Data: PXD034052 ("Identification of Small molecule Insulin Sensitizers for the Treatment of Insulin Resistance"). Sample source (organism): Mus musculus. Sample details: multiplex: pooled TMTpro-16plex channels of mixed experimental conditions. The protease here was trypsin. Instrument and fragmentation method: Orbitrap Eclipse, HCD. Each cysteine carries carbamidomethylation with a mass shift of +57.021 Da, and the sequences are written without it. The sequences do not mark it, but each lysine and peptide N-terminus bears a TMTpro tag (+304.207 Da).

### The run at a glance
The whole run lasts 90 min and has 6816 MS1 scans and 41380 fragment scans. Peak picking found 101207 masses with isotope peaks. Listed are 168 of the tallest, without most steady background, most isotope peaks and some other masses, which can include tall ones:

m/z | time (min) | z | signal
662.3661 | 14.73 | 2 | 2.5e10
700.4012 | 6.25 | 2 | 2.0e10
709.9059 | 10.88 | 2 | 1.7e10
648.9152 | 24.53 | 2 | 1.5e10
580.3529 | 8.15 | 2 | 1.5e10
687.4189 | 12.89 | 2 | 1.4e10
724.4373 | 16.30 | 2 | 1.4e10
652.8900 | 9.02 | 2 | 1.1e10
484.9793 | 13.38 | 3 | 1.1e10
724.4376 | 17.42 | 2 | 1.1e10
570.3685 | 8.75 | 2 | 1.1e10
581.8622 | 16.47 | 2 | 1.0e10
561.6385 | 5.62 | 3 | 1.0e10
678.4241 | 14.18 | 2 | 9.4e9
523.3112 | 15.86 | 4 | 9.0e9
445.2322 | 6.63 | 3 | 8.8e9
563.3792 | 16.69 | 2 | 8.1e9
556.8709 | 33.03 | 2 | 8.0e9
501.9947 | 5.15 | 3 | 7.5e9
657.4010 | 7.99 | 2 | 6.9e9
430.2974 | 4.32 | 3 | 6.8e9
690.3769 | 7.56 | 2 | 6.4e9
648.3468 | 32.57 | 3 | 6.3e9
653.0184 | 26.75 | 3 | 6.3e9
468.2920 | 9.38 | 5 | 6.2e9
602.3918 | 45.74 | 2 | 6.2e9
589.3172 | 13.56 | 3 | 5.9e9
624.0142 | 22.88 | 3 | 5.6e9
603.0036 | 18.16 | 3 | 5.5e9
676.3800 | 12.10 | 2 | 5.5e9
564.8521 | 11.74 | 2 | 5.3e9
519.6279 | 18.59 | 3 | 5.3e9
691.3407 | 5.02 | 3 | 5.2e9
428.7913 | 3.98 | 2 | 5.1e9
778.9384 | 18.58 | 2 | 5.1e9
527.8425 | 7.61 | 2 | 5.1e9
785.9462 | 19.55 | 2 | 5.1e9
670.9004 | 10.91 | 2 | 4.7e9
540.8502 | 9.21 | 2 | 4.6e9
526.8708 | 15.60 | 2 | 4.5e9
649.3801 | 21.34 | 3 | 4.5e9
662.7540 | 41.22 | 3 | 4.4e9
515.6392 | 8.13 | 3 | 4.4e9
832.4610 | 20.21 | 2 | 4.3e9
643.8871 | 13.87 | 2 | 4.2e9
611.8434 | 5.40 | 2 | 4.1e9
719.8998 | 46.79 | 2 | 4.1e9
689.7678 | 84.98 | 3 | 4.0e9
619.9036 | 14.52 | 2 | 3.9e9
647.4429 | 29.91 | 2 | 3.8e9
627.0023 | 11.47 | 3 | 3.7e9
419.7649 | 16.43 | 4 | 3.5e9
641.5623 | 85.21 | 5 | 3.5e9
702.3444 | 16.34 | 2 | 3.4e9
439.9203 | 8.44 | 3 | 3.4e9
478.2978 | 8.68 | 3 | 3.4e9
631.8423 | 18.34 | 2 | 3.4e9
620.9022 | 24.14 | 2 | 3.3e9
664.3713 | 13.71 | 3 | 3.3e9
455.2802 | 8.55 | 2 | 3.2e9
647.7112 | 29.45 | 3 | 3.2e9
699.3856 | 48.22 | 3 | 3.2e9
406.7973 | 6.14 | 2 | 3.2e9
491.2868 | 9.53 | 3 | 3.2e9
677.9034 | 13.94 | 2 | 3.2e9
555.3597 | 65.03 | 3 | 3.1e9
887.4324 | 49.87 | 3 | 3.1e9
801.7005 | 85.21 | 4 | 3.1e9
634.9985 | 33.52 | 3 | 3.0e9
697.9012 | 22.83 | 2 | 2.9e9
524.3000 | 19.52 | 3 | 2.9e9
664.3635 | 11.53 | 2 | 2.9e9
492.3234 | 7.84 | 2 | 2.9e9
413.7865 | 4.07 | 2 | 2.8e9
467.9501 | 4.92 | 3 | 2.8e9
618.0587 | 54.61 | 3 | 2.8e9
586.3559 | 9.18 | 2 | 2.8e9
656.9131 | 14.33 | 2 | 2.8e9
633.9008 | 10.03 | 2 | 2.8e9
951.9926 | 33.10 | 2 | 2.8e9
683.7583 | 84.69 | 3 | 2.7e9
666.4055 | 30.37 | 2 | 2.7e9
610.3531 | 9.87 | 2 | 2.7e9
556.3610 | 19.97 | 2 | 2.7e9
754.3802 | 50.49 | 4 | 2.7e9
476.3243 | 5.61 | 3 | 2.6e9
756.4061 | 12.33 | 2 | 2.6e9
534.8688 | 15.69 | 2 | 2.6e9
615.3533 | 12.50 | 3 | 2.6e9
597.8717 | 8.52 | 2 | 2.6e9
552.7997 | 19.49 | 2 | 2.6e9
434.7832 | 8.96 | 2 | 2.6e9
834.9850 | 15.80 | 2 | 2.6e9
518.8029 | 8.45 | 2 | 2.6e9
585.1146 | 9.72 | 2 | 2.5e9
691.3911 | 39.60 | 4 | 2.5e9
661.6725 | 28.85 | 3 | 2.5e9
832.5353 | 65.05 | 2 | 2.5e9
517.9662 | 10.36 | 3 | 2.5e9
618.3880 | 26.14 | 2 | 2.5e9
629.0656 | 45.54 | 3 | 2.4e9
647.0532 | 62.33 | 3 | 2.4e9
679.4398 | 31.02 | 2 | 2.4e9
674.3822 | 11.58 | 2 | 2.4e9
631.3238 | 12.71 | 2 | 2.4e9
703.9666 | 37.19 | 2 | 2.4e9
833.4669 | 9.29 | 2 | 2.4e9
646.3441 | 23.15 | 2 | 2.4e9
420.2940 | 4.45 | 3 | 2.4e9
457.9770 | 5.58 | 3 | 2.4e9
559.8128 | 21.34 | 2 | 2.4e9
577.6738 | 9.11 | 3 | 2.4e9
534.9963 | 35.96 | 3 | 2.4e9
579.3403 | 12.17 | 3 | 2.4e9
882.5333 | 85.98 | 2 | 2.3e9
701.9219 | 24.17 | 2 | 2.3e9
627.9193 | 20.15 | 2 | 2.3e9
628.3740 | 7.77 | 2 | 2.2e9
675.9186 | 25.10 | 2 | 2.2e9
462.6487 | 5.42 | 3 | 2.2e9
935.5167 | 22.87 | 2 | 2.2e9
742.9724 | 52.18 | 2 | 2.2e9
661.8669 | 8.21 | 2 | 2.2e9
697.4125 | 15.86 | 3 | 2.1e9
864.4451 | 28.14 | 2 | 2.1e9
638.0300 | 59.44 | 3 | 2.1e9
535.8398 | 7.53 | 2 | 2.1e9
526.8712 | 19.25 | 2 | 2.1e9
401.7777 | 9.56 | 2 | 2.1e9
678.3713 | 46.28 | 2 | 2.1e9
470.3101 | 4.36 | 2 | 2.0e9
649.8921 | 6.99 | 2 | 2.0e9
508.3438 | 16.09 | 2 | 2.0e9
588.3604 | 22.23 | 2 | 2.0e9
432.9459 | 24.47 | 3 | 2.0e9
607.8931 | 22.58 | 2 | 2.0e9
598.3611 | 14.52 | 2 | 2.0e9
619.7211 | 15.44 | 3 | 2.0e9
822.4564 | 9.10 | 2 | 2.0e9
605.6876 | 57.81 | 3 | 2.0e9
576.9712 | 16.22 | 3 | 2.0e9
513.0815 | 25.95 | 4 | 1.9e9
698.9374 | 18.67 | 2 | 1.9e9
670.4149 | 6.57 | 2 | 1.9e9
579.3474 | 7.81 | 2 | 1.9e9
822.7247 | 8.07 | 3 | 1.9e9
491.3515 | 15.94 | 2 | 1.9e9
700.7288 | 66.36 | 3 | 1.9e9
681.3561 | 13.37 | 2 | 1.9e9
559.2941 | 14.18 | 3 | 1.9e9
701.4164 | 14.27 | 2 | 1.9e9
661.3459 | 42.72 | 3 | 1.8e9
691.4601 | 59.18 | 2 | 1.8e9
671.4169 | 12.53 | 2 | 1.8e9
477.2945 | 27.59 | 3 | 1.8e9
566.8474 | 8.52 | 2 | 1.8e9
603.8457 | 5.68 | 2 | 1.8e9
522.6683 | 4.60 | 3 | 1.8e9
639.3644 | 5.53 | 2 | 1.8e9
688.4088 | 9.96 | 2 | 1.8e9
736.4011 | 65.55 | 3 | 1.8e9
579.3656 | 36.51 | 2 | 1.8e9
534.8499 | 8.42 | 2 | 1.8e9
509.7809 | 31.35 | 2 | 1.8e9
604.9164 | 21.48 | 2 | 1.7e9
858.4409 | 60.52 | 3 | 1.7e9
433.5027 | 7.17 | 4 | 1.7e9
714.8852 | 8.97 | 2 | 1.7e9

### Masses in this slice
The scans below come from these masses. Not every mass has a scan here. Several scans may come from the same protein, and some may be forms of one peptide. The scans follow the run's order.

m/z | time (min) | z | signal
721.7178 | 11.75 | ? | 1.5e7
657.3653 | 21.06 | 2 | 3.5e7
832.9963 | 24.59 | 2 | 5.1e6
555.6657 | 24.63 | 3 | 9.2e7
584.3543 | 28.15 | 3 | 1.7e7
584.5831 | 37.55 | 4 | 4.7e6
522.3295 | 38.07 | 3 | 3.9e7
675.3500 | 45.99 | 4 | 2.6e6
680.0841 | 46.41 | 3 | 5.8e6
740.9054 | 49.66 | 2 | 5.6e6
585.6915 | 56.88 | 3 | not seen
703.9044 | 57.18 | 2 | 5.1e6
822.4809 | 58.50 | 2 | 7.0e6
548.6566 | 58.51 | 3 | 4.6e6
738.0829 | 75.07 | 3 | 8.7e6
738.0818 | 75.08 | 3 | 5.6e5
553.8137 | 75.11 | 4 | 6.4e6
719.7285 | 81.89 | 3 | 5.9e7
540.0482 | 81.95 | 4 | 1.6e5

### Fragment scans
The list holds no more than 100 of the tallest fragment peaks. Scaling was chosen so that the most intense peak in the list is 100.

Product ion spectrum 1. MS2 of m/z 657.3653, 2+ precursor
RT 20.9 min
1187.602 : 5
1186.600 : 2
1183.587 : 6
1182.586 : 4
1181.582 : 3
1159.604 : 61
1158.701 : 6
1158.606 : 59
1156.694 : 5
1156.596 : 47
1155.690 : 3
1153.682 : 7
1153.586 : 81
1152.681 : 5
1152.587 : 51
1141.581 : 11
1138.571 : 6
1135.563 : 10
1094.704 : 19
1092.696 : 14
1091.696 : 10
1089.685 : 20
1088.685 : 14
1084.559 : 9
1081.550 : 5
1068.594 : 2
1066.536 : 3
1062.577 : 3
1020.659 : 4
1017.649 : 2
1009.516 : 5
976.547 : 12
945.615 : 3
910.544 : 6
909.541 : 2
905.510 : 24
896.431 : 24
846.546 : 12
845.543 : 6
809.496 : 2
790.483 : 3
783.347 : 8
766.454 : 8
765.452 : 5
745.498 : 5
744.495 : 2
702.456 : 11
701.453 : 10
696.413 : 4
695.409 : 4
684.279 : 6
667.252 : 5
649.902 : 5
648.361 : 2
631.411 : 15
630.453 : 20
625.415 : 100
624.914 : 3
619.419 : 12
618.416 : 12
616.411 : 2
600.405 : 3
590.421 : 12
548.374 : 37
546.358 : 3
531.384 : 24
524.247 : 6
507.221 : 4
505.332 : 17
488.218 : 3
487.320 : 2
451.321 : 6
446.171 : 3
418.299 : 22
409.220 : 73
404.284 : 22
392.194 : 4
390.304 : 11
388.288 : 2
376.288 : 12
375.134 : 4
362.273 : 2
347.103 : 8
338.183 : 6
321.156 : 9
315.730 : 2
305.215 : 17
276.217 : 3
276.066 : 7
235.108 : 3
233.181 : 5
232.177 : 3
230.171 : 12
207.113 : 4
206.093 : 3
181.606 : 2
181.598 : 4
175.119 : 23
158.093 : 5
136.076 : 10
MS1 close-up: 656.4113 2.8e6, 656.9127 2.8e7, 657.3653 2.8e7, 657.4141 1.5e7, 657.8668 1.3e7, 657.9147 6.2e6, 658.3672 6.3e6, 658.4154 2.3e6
Fragment assignments: 175.119 [y1 +R]; 338.183 [y2 +Y]; 409.220 [y3 +A]; 524.247 [y4 +D]; 684.279 [y5 +C]; 783.347 [y6 +V]; 896.431 [y7 +L]; 418.299 [b1 +I]; 531.384 [b2 +L]; 630.453 [b3 +V]; 790.483 [b4 +C]; 905.510 [b5 +D]; 976.547 [b6 +A]; 158.093 [y1-17]; 321.156 [y2-17]; 392.194 [y3-17]; 507.221 [y4-17]; 667.252 [y5-17]; 390.304 [a1]; 648.361 [p-18(2+)]; 347.103 [int(CDA)]; 375.134 [int(VCD)]; 446.171 [int(VCDA)]; 488.218 [int(LVCD)]; 136.076 [imm Y]; 305.215 [whole tag]
Rank 1: ILVCDAYR (firm)

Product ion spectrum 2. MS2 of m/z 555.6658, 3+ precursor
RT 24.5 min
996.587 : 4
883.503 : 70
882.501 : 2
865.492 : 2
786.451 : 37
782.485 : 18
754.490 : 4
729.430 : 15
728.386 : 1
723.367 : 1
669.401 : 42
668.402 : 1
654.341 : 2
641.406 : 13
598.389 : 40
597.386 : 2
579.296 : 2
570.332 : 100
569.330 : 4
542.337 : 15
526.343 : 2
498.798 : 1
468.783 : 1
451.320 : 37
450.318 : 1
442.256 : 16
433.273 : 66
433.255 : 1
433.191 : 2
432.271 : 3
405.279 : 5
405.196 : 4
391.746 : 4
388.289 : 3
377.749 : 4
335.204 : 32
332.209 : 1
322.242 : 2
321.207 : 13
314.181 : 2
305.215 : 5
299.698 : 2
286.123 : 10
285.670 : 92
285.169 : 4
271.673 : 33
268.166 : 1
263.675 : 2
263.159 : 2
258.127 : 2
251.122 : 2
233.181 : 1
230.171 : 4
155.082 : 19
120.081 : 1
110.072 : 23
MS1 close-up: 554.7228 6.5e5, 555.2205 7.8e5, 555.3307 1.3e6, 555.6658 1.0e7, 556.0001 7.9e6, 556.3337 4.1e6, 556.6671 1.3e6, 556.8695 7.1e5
Fragment assignments: 451.320 [y1 +K]; 598.389 [y2 +F]; 299.698 [y2(2+)]; 729.430 [y3 +M]; 786.451 [y4 +G]; 883.503 [y5 +P]; 442.256 [y5(2+)]; 996.587 [y6 +I]; 498.798 [y6(2+)]; 433.273 [b1 +Q]; 570.332 [b2 +H]; 285.670 [b2(2+)]; 669.401 [b3 +V]; 335.204 [b3(2+)]; 782.485 [b4 +I]; 391.746 [b4(2+)]; 468.783 [b6(2+) +PG]; 405.279 [a1]; 542.337 [a2]; 641.406 [a3]; 754.490 [a4]; 155.082 [int(PG)]; 268.166 [int(IPG)]; 286.123 [int(PGM)]; 433.191 [int(PGMF)]; 110.072 [imm H]; 120.081 [imm F]; 305.215 [whole tag]
Rank 1: QHVIPGMFK (firm)

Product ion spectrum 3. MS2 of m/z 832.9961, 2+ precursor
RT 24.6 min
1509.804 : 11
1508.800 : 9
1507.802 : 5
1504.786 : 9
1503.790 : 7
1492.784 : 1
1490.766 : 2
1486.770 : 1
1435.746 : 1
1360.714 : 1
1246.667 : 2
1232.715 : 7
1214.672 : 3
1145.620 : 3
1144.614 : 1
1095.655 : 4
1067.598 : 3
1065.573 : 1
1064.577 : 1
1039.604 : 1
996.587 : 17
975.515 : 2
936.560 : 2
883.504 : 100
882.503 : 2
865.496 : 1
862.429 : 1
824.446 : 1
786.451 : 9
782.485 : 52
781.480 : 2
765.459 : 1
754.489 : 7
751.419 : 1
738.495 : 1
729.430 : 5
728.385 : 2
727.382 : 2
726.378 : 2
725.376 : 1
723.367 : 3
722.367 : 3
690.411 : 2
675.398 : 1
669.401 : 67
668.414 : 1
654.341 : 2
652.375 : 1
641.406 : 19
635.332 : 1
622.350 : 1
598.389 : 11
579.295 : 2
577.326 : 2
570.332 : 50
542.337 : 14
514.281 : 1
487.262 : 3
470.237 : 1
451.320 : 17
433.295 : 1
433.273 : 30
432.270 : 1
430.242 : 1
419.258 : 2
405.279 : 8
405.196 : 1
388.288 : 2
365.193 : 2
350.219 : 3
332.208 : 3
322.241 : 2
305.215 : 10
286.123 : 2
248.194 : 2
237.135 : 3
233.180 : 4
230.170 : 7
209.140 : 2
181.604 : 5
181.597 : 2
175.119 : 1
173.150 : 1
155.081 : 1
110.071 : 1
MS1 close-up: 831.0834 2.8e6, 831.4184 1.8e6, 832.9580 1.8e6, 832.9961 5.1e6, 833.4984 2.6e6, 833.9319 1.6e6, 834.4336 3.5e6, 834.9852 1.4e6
The same neutral mass as scan 2, in a different charge state and at about the same time. Shared peaks include that scan's b3, b4, y1, y2, y3, y4, y5 and y6.
Fragment assignments: 451.320 [y1 +K]; 598.389 [y2 +F]; 729.430 [y3 +M]; 786.451 [y4 +G]; 883.504 [y5 +P]; 996.587 [y6 +I]; 1095.655 [y7 +V]; 1232.715 [y8 +H]; 433.273 [b1 +Q]; 570.332 [b2 +H]; 669.401 [b3 +V]; 782.485 [b4 +I]; 936.560 [b6 +PG]; 1067.598 [b7 +M]; 1214.672 [b8 +F]; 652.375 [b3-17]; 765.459 [b4-17]; 405.279 [a1]; 542.337 [a2]; 641.406 [a3]; 754.489 [a4]; 1039.604 [a7]; 155.081 [int(PG)]; 209.140 [int(HV-28)]; 237.135 [int(HV)]; 286.123 [int(PGM)]; 350.219 [int(HVI)]; 110.071 [imm H]; 305.215 [whole tag]
Rank 1: QHVIPGMFK (firm)

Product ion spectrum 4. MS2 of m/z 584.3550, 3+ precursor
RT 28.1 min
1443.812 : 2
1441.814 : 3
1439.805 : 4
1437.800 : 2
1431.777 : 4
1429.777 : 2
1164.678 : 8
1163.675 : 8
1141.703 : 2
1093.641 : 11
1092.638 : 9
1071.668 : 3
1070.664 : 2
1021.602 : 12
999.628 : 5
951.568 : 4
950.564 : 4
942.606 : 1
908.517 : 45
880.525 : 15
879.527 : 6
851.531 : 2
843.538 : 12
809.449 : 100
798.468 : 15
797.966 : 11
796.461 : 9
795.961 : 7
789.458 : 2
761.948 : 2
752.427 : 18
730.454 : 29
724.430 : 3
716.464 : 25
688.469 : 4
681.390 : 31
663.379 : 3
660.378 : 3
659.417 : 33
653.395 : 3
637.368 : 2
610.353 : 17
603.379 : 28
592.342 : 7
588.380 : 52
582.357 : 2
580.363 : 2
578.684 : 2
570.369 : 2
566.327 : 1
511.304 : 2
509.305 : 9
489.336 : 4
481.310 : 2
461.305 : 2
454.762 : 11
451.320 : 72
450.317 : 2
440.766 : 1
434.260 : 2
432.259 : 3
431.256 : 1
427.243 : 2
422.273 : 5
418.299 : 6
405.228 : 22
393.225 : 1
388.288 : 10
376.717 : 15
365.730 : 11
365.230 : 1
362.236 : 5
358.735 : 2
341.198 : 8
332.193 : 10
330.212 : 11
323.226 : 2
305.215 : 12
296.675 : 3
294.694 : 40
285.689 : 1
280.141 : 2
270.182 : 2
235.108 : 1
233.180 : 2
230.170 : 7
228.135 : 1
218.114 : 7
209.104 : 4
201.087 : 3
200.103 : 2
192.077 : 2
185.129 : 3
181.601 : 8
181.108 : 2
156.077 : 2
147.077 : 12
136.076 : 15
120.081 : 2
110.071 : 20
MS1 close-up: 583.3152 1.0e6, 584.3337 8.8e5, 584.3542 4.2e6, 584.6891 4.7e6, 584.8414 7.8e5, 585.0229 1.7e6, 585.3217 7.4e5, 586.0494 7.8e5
Fragment assignments: 451.320 [y1 +K]; 588.380 [y2 +H]; 294.694 [y2(2+)]; 659.417 [y3 +A]; 330.212 [y3(2+)]; 730.454 [y4 +A]; 365.730 [y4(2+)]; 843.538 [y5 +L]; 422.273 [y5(2+)]; 942.606 [y6 +V]; 999.628 [y7 +G]; 1070.664 [y8 +A]; 1141.703 [y9 +A]; 362.236 [b1 +G]; 509.305 [b2 +F]; 610.353 [b3 +T]; 681.390 [b4 +A]; 752.427 [b5 +A]; 809.449 [b6 +G]; 908.517 [b7 +V]; 1021.602 [b8 +L]; 1092.638 [b9 +A]; 1163.675 [b10 +A]; 570.369 [y2-18]; 592.342 [b3-18]; 663.379 [b4-18]; 481.310 [a2]; 582.357 [a3]; 653.395 [a4]; 724.430 [a5]; 880.525 [a7]; 578.684 [p-17(3+)]; 181.108 [int(AH-28)]; 185.129 [int(LA)]; 200.103 [int(AAG)]; 209.104 [int(AH)]; 228.135 [int(AGV)]; 270.182 [int(GVL)]; 280.141 [int(AAH)]; 393.225 [int(LAAH)]; 110.071 [imm H]; 120.081 [imm F]; 305.215 [whole tag]; 1093.641 [b9 isotope]; 1164.678 [b10 isotope]
Rank 1: GFTAAGVLAAHK (firm)

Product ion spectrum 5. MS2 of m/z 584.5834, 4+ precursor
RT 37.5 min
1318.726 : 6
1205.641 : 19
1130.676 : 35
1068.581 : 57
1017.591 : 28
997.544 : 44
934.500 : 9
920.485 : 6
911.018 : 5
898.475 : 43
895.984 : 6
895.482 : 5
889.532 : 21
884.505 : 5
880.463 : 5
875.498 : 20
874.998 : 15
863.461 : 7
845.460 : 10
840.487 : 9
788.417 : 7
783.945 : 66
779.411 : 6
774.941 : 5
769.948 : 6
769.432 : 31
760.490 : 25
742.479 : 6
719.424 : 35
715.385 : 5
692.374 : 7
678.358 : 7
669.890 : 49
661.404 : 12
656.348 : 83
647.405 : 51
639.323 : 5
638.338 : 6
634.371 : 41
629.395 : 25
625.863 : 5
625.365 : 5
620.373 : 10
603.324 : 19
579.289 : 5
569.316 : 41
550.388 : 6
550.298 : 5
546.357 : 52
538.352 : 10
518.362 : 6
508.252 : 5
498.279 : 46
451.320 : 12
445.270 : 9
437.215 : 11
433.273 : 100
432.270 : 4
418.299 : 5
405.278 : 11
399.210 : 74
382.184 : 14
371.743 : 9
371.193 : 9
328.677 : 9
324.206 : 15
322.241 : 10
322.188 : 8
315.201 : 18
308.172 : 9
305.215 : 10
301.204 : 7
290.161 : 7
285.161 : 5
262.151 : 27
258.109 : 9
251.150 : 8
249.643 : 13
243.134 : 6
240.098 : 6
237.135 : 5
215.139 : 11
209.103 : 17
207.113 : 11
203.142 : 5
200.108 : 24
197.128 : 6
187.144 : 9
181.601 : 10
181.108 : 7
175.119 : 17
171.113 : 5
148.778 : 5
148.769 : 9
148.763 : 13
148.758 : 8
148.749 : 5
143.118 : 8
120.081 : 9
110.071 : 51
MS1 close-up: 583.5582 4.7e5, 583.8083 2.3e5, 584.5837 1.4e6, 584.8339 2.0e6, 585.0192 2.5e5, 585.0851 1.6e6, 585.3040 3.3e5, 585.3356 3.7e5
Fragment assignments: 175.119 [y1 +R]; 262.151 [y2 +S]; 399.210 [y3 +H]; 200.108 [y3(2+)]; 498.279 [y4 +V]; 249.643 [y4(2+)]; 569.316 [y5 +A]; 285.161 [y5(2+)]; 656.348 [y6 +S]; 328.677 [y6(2+)]; 769.432 [y7 +I]; 898.475 [y8 +E]; 997.544 [y9 +V]; 1068.581 [y10 +A]; 1205.641 [y11 +H]; 603.324 [y11(2+)]; 1318.726 [y12 +L]; 788.417 [y14(2+) +EQ]; 895.482 [y16(2+) +TL]; 433.273 [b1 +Q]; 546.357 [b2 +L]; 647.405 [b3 +T]; 760.490 [b4 +L]; 889.532 [b5 +E]; 1017.591 [b6 +Q]; 1130.676 [b7 +L]; 634.371 [b8(2+) +H]; 669.890 [b9(2+) +A]; 719.424 [b10(2+) +V]; 783.945 [b11(2+) +E]; 840.487 [b12(2+) +I]; 382.184 [y3-17]; 638.338 [y6-18]; 639.323 [y6-17]; 880.463 [y8-18]; 715.385 [y13-17(2+)]; 779.411 [y14-18(2+)]; 629.395 [b3-18]; 742.479 [b4-18]; 625.365 [b8-18(2+)]; 625.863 [b8-17(2+)]; 774.941 [b11-18(2+)]; 874.998 [b13-18(2+)]; 405.278 [a1]; 518.362 [a2]; 143.118 [int(AV-28)]; 171.113 [int(AV)]; 181.108 [int(HA-28)]; 187.144 [int(LT-28)]; 197.128 [int(LT-18)]; 209.103 [int(HA)]; 215.139 [int(LT)]; 237.135 [int(VH)]; 240.098 [int(EQ-18)]; 243.134 [int(LE)]; 251.150 [int(LH)]; 258.109 [int(EQ)]; 308.172 [int(HAV)]; 322.188 [int(LHA)]; 371.193 [int(LEQ)]; 437.215 [int(HAVE)]; 508.252 [int(EQLH)]; 110.071 [imm H]; 305.215 [whole tag]; 875.498 [b13-18(2+) isotope]; 895.984 [y16(2+) isotope]
Rank 1: QLTLEQLHAVEISAVHSR (firm)

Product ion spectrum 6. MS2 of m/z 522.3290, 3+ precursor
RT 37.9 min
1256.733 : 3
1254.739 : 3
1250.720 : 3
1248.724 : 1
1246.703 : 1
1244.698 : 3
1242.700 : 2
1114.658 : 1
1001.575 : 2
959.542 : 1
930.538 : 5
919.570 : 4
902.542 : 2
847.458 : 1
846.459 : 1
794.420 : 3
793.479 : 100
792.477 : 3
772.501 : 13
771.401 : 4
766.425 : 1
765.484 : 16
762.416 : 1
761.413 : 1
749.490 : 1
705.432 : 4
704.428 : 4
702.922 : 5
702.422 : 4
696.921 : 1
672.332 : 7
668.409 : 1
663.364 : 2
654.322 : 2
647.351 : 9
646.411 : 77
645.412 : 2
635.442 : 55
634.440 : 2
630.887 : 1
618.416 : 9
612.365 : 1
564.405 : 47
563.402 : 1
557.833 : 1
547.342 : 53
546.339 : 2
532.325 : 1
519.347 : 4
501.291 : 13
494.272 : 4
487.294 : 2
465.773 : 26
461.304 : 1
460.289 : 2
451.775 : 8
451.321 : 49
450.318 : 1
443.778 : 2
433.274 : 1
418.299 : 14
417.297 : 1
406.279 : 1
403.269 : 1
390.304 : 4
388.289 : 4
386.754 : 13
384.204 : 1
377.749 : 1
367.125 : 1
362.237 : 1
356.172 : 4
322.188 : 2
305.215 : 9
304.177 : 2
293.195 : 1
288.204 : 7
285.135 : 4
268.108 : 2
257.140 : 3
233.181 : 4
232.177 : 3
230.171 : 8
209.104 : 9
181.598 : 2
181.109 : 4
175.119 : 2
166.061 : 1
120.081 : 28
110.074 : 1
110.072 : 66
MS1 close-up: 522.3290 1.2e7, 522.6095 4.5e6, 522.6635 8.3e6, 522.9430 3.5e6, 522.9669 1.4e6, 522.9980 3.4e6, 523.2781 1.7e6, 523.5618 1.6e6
Fragment assignments: 451.321 [y1 +K]; 564.405 [y2 +I]; 635.442 [y3 +A]; 772.501 [y4 +H]; 386.754 [y4(2+)]; 919.570 [y5 +F]; 460.289 [y5(2+)]; 418.299 [b1 +L]; 547.342 [b2 +E]; 646.411 [b3 +V]; 793.479 [b4 +F]; 930.538 [b5 +H]; 465.773 [b5(2+)]; 1001.575 [b6 +A]; 501.291 [b6(2+)]; 1114.658 [b7 +I]; 557.833 [b7(2+)]; 902.542 [y5-17]; 451.775 [y5-17(2+)]; 390.304 [a1]; 519.347 [a2]; 618.416 [a3]; 765.484 [a4]; 181.109 [int(HA-28)]; 209.104 [int(HA)]; 257.140 [int(FH-28)]; 285.135 [int(FH)]; 322.188 [int(HAI)]; 356.172 [int(FHA)]; 384.204 [int(VFH)]; 110.072 [imm H]; 120.081 [imm F]; 305.215 [whole tag]
Rank 1: LEVFHAIK (firm)

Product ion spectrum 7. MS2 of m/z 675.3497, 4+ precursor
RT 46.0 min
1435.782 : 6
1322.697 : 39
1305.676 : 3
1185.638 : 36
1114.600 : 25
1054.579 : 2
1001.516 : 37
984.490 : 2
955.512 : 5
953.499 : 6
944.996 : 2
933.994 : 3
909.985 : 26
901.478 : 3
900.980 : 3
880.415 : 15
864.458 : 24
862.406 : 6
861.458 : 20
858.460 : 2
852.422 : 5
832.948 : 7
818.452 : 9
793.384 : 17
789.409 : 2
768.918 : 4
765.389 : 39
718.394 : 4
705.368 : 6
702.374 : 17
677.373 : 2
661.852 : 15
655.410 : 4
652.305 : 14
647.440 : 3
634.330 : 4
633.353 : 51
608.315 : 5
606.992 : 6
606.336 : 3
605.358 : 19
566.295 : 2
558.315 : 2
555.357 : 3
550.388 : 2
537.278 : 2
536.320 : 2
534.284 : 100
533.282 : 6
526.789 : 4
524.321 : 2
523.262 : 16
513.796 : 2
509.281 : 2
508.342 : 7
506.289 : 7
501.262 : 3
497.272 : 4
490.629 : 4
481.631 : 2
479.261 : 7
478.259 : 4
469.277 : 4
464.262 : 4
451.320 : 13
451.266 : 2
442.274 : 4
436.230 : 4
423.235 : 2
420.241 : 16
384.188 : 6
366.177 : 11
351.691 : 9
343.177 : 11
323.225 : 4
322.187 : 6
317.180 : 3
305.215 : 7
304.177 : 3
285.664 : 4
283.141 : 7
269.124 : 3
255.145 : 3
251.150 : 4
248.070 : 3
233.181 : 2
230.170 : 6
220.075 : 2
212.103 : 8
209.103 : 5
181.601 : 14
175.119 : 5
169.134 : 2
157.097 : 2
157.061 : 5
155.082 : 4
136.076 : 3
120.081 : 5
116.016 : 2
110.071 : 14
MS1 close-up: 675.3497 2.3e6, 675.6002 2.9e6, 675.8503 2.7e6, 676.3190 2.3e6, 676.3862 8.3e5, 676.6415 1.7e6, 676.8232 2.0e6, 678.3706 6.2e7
Fragment assignments: 175.119 [y1 +R]; 322.187 [y2 +F]; 436.230 [y4 +GG]; 523.262 [y5 +S]; 652.305 [y6 +E]; 765.389 [y7 +L]; 864.458 [y8 +V]; 1001.516 [y9 +H]; 501.262 [y9(2+)]; 1114.600 [y10 +L]; 1185.638 [y11 +A]; 1322.697 [y12 +H]; 661.852 [y12(2+)]; 1435.782 [y13 +I]; 718.394 [y13(2+)]; 479.261 [y13(3+)]; 768.918 [y14(2+) +T]; 832.948 [y16(2+) +GA]; 861.458 [y17(2+) +G]; 909.985 [y18(2+) +P]; 606.992 [y18(3+)]; 953.499 [y19(2+) +S]; 420.241 [b1 +D]; 534.284 [b2 +N]; 633.353 [b3 +V]; 793.384 [b4 +C]; 880.415 [b5 +S]; 304.177 [y2-18]; 984.490 [y9-17]; 1305.676 [y12-17]; 900.980 [y18-18(2+)]; 901.478 [y18-17(2+)]; 944.996 [y19-17(2+)]; 862.406 [b5-18]; 506.289 [a2]; 605.358 [a3]; 852.422 [a5]; 155.082 [int(PG)]; 209.103 [int(HA)]; 212.103 [int(PGG)]; 220.075 [int(CS-28)]; 248.070 [int(CS)]; 251.150 [int(IH)]; 283.141 [int(PGGA)]; 384.188 [int(PGGAT)]; 423.235 [int(ATIH)]; 497.272 [int(PGGATI)]; 110.071 [imm H]; 120.081 [imm F]; 305.215 [whole tag]
Rank 1: DNVCSPGGATIHALHVLESGGFR (firm)

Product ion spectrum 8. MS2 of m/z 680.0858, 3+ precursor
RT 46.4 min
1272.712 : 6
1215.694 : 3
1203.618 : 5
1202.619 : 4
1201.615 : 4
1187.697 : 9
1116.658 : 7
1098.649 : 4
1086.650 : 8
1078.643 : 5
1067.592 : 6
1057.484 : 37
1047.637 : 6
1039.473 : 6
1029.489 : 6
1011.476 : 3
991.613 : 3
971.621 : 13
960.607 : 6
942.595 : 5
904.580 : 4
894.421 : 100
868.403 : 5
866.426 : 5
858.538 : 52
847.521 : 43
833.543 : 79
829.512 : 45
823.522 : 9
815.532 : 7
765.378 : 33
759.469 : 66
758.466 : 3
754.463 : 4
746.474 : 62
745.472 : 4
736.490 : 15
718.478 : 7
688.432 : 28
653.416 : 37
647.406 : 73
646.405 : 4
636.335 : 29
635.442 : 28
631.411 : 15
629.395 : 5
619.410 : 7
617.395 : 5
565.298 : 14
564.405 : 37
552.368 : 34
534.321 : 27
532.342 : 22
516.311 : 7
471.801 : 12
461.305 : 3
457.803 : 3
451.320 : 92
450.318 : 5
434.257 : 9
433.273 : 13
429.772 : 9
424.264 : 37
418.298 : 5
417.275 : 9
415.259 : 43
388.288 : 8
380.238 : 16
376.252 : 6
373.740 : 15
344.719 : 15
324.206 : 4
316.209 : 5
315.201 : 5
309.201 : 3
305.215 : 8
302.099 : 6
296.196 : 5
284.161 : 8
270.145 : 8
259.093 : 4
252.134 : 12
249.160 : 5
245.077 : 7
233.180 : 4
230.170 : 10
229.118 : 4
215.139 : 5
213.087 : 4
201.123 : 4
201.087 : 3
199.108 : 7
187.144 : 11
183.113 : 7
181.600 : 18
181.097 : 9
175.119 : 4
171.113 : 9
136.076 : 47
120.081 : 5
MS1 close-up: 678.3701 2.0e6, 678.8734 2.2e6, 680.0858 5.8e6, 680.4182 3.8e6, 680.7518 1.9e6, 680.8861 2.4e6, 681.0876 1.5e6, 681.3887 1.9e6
Fragment assignments: 451.320 [y1 +K]; 564.405 [y2 +I]; 635.442 [y3 +A]; 736.490 [y4 +T]; 833.543 [y5 +P]; 417.275 [y5(2+)]; 904.580 [y6 +A]; 991.613 [y7 +S]; 1078.643 [y8 +S]; 376.252 [b1 +A]; 433.273 [b2 +G]; 534.321 [b3 +T]; 647.406 [b4 +L]; 746.474 [b5 +V]; 847.521 [b6 +T]; 960.607 [b7 +L]; 1047.637 [b8 +S]; 718.478 [y4-18]; 815.532 [y5-18]; 415.259 [b2-18]; 516.311 [b3-18]; 629.395 [b4-18]; 829.512 [b6-18]; 942.595 [b7-18]; 1116.658 [b9-18]; 1187.697 [b10-18]; 619.410 [a4]; 171.113 [int(PT-28)]; 181.097 [int(PT-18)]; 183.113 [int(VT-18)]; 187.144 [int(TL-28)]; 199.108 [int(PT)]; 201.123 [int(VT)]; 215.139 [int(TL)]; 252.134 [int(APT-18)]; 270.145 [int(APT)]; 305.215 [whole tag]
Rank 1: AGTLVTLSSAPTAIK (firm)

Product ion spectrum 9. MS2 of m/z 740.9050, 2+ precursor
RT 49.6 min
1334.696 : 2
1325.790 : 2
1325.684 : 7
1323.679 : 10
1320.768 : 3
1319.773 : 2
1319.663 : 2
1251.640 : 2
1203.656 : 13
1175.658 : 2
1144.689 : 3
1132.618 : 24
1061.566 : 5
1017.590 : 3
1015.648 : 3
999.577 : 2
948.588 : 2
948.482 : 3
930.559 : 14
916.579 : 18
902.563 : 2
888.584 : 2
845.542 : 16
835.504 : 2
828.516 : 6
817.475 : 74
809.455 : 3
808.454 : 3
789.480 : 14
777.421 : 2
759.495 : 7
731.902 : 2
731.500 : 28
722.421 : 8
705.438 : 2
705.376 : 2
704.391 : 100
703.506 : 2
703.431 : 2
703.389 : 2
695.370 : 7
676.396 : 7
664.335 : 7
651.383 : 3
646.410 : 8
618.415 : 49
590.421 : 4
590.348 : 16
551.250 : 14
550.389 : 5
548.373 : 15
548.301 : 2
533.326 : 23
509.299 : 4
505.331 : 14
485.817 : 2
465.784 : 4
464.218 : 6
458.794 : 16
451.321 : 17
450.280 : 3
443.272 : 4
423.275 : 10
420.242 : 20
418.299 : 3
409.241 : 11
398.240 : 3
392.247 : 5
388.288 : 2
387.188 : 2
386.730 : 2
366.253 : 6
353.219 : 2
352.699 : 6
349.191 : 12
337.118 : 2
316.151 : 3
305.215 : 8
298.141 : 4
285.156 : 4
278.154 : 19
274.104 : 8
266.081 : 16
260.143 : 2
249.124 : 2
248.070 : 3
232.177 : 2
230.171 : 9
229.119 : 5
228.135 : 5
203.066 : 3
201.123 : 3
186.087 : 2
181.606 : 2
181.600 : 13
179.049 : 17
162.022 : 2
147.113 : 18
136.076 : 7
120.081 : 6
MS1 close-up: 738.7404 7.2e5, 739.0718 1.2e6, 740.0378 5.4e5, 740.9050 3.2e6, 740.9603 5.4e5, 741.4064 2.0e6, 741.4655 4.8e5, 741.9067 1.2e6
Fragment assignments: 179.049 [y1 +C]; 266.081 [y2 +S]; 337.118 [y3 +A]; 392.247 [b1 +S]; 505.331 [b2 +L]; 618.415 [b3 +L]; 731.500 [b4 +I]; 845.542 [b5 +N]; 916.579 [b6 +A]; 1015.648 [b7 +V]; 1144.689 [b8 +E]; 248.070 [y2-18]; 828.516 [b5-17]; 590.421 [a3]; 703.506 [a4]; 888.584 [a6]; 731.902 [p-18(2+)]; 285.156 [int(NAV)]; 387.188 [int(VEAS)]; 398.240 [int(INAV)]; 305.215 [whole tag]
Rank 1: SLLINAVEASC (firm)

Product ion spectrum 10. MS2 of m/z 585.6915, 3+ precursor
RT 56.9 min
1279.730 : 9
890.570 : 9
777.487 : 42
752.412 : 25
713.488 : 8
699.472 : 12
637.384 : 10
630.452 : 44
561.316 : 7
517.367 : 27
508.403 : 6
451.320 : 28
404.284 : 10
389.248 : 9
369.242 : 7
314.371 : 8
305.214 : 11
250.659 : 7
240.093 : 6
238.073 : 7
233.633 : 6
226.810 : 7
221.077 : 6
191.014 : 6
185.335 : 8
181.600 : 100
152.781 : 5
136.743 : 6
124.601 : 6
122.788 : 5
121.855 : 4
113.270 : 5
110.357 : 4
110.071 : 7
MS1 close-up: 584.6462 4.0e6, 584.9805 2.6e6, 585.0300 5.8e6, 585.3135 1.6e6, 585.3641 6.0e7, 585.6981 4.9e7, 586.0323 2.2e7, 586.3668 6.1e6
Fragment assignments: 451.320 [y1 +K]; 637.384 [y3 +GE]; 752.412 [y4 +N[+0.9840]]; 404.284 [b1 +V]; 517.367 [b2 +I]; 630.452 [b3 +I]; 777.487 [b4 +M[+15.9949]]; 890.570 [b5 +I]; 713.488 [b4-64]; 305.214 [whole tag]
Rank 1: VIIM[+15.9949]ILN[+0.9840]GEK (good)

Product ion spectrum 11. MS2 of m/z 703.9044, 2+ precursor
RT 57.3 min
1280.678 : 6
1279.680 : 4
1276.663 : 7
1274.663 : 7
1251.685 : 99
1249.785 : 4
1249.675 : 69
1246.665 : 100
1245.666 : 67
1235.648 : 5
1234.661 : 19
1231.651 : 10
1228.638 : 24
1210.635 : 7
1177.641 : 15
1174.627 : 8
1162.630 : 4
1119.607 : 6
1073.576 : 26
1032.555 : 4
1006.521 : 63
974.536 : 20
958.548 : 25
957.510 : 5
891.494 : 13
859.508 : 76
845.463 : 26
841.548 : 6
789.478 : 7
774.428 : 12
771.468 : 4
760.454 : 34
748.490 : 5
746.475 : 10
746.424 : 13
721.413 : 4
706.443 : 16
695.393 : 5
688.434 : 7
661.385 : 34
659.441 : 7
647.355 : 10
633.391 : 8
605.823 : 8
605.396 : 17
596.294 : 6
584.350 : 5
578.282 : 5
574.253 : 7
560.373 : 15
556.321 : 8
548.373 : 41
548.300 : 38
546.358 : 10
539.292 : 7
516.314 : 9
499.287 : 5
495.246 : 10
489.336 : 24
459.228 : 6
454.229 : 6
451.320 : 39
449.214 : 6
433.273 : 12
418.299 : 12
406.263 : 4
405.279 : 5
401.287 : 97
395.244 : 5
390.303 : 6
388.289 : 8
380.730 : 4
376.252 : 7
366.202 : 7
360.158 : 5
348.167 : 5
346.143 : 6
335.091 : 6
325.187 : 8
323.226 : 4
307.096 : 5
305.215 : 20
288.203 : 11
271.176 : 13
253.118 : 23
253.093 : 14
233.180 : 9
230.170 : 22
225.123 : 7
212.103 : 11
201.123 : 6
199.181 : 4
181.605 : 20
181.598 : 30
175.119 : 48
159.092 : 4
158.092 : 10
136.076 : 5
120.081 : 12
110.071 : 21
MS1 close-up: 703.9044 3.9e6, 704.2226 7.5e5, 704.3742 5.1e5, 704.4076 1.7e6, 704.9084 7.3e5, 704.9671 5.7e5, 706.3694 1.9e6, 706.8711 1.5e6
Fragment assignments: 175.119 [y1 +R]; 288.203 [y2 +L]; 401.287 [y3 +I]; 516.314 [y4 +D]; 647.355 [y5 +M]; 746.424 [y6 +V]; 859.508 [y7 +L]; 974.536 [y8 +D]; 433.273 [b1 +Q]; 548.300 [b2 +D]; 661.385 [b3 +L]; 760.454 [b4 +V]; 891.494 [b5 +M]; 1006.521 [b6 +D]; 1119.607 [b7 +I]; 158.092 [y1-17]; 271.176 [y2-17]; 499.287 [y4-17]; 957.510 [y8-17]; 405.279 [a1]; 633.391 [a3]; 695.393 [p-17(2+)]; 346.143 [int(VMD)]; 360.158 [int(MDI)]; 459.228 [int(DLVM)]; 305.215 [whole tag]
Rank 1: QDLVMDILR (firm)

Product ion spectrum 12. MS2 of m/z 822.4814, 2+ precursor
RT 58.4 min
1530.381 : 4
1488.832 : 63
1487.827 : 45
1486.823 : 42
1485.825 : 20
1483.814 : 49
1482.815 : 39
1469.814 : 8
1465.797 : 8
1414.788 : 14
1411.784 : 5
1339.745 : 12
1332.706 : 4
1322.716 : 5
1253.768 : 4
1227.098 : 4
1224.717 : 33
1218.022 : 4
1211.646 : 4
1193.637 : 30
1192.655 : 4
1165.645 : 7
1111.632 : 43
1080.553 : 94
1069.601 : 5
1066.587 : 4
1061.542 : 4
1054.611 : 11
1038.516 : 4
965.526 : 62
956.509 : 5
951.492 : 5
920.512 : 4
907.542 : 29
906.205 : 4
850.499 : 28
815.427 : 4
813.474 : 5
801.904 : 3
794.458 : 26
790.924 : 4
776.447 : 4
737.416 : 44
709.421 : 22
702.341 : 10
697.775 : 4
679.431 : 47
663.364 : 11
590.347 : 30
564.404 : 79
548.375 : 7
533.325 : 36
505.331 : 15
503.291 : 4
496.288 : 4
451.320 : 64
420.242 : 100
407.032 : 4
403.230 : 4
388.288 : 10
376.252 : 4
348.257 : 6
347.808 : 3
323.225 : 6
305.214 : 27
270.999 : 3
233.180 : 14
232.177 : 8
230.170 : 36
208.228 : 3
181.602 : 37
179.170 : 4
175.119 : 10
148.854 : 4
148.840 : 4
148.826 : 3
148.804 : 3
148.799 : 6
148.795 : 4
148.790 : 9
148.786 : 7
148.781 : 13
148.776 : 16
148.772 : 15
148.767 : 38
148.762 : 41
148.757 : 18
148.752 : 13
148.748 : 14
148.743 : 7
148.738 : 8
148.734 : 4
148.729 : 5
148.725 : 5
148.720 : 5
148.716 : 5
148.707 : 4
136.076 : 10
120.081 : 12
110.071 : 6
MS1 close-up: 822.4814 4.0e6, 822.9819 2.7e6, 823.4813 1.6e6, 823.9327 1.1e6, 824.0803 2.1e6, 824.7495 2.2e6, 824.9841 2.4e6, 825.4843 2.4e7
Fragment assignments: 451.320 [y1 +K]; 564.404 [y2 +L]; 679.431 [y3 +D]; 794.458 [y4 +D]; 907.542 [y5 +L]; 1054.611 [y6 +F]; 1111.632 [y7 +G]; 1224.717 [y8 +I]; 420.242 [b1 +D]; 533.325 [b2 +I]; 590.347 [b3 +G]; 737.416 [b4 +F]; 850.499 [b5 +L]; 965.526 [b6 +D]; 1080.553 [b7 +D]; 1193.637 [b8 +L]; 776.447 [y4-18]; 505.331 [a2]; 709.421 [a4]; 1165.645 [a8]; 813.474 [p-18(2+)]; 120.081 [imm F]; 305.214 [whole tag]
Rank 1: DIGFLDDLK (firm)

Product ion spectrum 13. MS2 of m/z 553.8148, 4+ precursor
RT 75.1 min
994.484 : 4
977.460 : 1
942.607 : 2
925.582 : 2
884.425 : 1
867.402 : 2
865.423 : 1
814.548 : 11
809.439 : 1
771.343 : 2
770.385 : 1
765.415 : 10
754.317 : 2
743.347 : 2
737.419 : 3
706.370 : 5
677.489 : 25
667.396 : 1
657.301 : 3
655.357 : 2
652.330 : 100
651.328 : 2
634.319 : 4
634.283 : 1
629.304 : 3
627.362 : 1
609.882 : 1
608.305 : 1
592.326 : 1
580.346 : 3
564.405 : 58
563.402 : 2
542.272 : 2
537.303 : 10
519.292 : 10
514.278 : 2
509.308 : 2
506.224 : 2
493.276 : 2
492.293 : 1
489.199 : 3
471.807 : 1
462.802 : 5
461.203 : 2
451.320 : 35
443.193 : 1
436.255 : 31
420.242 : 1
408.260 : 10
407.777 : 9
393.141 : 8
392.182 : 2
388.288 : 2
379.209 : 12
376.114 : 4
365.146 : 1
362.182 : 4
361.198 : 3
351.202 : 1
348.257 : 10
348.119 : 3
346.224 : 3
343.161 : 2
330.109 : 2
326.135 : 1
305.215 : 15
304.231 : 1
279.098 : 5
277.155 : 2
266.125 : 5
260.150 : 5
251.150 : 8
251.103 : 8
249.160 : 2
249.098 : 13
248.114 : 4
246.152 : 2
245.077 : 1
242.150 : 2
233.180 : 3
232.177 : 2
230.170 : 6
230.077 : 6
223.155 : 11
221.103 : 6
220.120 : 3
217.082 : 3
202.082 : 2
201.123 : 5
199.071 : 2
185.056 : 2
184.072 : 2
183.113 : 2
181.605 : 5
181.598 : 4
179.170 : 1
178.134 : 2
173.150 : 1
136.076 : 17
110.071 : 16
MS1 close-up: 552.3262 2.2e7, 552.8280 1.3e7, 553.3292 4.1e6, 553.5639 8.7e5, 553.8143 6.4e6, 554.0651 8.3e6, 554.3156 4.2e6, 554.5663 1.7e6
Fragment assignments: 451.320 [y1 +K]; 564.405 [y2 +L]; 677.489 [y3 +I]; 814.548 [y4 +H]; 407.777 [y4(2+)]; 942.607 [y5 +Q]; 471.807 [y5(2+)]; 609.882 [y7(2+) +YL]; 667.396 [y8(2+) +D]; 436.255 [b1 +M]; 537.303 [b2 +T]; 652.330 [b3 +D]; 765.415 [b4 +L]; 994.484 [b6 +ND]; 925.582 [y5-17]; 519.292 [b2-18]; 634.319 [b3-18]; 977.460 [b6-17]; 408.260 [a1]; 509.308 [a2]; 737.419 [a4]; 199.071 [int(TD-18)]; 202.082 [int(ND-28)]; 217.082 [int(TD)]; 223.155 [int(HI-28)]; 230.077 [int(ND)]; 242.150 [int(LQ)]; 249.160 [int(YL-28)]; 251.103 [int(DY-28)]; 251.150 [int(HI)]; 266.125 [int(QH)]; 277.155 [int(YL)]; 279.098 [int(DY)]; 343.161 [int(DLN)]; 379.209 [int(LQH)]; 392.182 [int(DYL)]; 393.141 [int(NDY)]; 492.293 [int(LQHI)]; 506.224 [int(LNDY)]; 542.272 [int(YLQH)]; 110.071 [imm H]; 136.076 [imm Y]; 305.215 [whole tag]
Rank 1: MTDLNDYLQHILK (firm)

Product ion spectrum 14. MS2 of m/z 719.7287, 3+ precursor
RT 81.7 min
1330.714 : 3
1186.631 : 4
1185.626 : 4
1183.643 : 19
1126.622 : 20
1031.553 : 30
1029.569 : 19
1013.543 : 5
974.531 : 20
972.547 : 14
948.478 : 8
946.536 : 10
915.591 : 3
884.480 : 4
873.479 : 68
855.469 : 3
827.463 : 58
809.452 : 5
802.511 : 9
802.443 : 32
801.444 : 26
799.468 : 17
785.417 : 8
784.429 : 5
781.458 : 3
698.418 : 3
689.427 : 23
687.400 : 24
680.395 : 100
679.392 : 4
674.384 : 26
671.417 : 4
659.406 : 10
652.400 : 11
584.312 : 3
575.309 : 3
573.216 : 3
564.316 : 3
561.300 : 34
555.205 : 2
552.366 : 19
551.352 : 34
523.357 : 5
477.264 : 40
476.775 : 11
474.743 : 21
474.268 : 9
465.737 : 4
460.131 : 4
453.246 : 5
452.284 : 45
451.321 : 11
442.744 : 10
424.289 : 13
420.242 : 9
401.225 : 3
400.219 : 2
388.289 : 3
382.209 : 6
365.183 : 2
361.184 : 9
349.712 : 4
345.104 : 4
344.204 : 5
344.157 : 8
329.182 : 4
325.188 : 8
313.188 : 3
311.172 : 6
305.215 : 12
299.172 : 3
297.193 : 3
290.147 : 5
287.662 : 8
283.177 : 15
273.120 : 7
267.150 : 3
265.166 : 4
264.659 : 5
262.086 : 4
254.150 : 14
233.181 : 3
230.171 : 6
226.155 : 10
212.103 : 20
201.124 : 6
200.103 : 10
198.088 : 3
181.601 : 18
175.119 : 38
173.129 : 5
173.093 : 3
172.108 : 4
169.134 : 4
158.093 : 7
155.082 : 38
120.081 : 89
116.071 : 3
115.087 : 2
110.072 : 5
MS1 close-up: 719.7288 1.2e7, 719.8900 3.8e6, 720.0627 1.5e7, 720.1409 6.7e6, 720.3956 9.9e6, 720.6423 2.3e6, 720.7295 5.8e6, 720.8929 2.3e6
Fragment assignments: 175.119 [y1 +R]; 290.147 [y2 +D]; 361.184 [y3 +A]; 474.268 [y4 +I]; 561.300 [y5 +S]; 674.384 [y6 +L]; 802.443 [y7 +Q]; 873.479 [y8 +A]; 972.547 [y9 +V]; 1029.569 [y10 +G]; 1126.622 [y11 +P]; 1183.643 [y12 +G]; 1330.714 [y13 +F]; 452.284 [b1 +F]; 551.352 [b2 +V]; 680.395 [b3 +E]; 827.463 [b4 +F]; 974.531 [b5 +F]; 1031.553 [b6 +G]; 1185.626 [b8 +PG]; 158.093 [y1-17]; 273.120 [y2-17]; 344.157 [y3-17]; 329.182 [y6-17(2+)]; 784.429 [y7-18]; 785.417 [y7-17]; 855.469 [y8-18]; 809.452 [b4-18]; 1013.543 [b6-18]; 424.289 [a1]; 523.357 [a2]; 652.400 [a3]; 799.468 [a4]; 946.536 [a5]; 155.082 [int(GP)]; 172.108 [int(AQ-28)]; 173.129 [int(LS-28)]; 200.103 [int(AQ)]; 201.124 [int(LS)]; 212.103 [int(GPG)]; 254.150 [int(PGV)]; 299.172 [int(VAQ)]; 311.172 [int(GPGV)]; 313.188 [int(AQL)]; 325.188 [int(PGVA)]; 400.219 [int(AQLS)]; 453.246 [int(PGVAQ)]; 120.081 [imm F]; 305.215 [whole tag]; 1186.631 [b8 isotope]
Rank 1: FVEFFGPGVAQLSIADR (firm)
Further peaks fit a co-eluting peptide: DGPLNM[+15.9949]ILDDGGDLTNLIHTK (4+), giving 451.321 [y1]; 477.264 [b2]; 552.366 [y2]; 687.400 [b4]; 689.427 [y3]; 801.444 [b5]; 802.511 [y4]; 915.591 [y5]; 948.478 [b6]

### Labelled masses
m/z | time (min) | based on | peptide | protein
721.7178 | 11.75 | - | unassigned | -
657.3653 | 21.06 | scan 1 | ILVCDAYR | Copb1
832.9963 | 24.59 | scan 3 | QHVIPGMFK | Aco1
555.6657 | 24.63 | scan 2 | QHVIPGMFK | Aco1
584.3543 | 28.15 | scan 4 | GFTAAGVLAAHK | Pycr1
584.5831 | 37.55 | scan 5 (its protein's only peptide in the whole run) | QLTLEQLHAVEISAVHSR | Nudt16l1 (rests on one peptide)
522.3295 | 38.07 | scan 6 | LEVFHAIK | Copb1
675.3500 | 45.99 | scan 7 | DNVCSPGGATIHALHVLESGGFR | Pycr1
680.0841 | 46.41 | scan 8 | AGTLVTLSSAPTAIK | Copb1
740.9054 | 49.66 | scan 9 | SLLINAVEASC | Pycr1 (or a close relative)
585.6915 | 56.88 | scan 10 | VIIM[+15.9949]ILN[+0.9840]GEK | Copb1
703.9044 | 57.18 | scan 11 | QDLVMDILR | Copb1
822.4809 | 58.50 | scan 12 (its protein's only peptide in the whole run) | DIGFLDDLK | Pus10 (rests on one peptide)
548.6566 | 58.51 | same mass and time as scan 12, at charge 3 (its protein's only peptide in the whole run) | DIGFLDDLK | Pus10 (rests on one peptide)
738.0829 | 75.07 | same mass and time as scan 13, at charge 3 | MTDLNDYLQHILK | Copb1
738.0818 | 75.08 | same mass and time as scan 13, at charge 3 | MTDLNDYLQHILK | Copb1
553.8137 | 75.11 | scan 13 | MTDLNDYLQHILK | Copb1
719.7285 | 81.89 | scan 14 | FVEFFGPGVAQLSIADR | Aco1
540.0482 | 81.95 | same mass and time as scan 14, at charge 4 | FVEFFGPGVAQLSIADR | Aco1

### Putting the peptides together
- Scans 1, 6, 8, 10, 11 and 13: 6 peptides of Coatomer subunit beta (Copb1, Q9JIF7). These scans cover residues 45-54, 99-106, 265-279, 319-327, 443-450 and 859-871 of its 953 residues.
- Scans 2, 3 and 14: 2 peptides of Cytoplasmic aconitate hydratase (Aco1, P28271). These scans cover residues 277-293 and 602-610 of its 889 residues.
- Scans 4, 7 and 9: 3 peptides of Pyrroline-5-carboxylate reductase 1, mitochondrial (Pycr1, Q922W5). These scans cover residues 18-29 and 229-262 of its 309 residues. 1 of the peptides could also come from a close relative.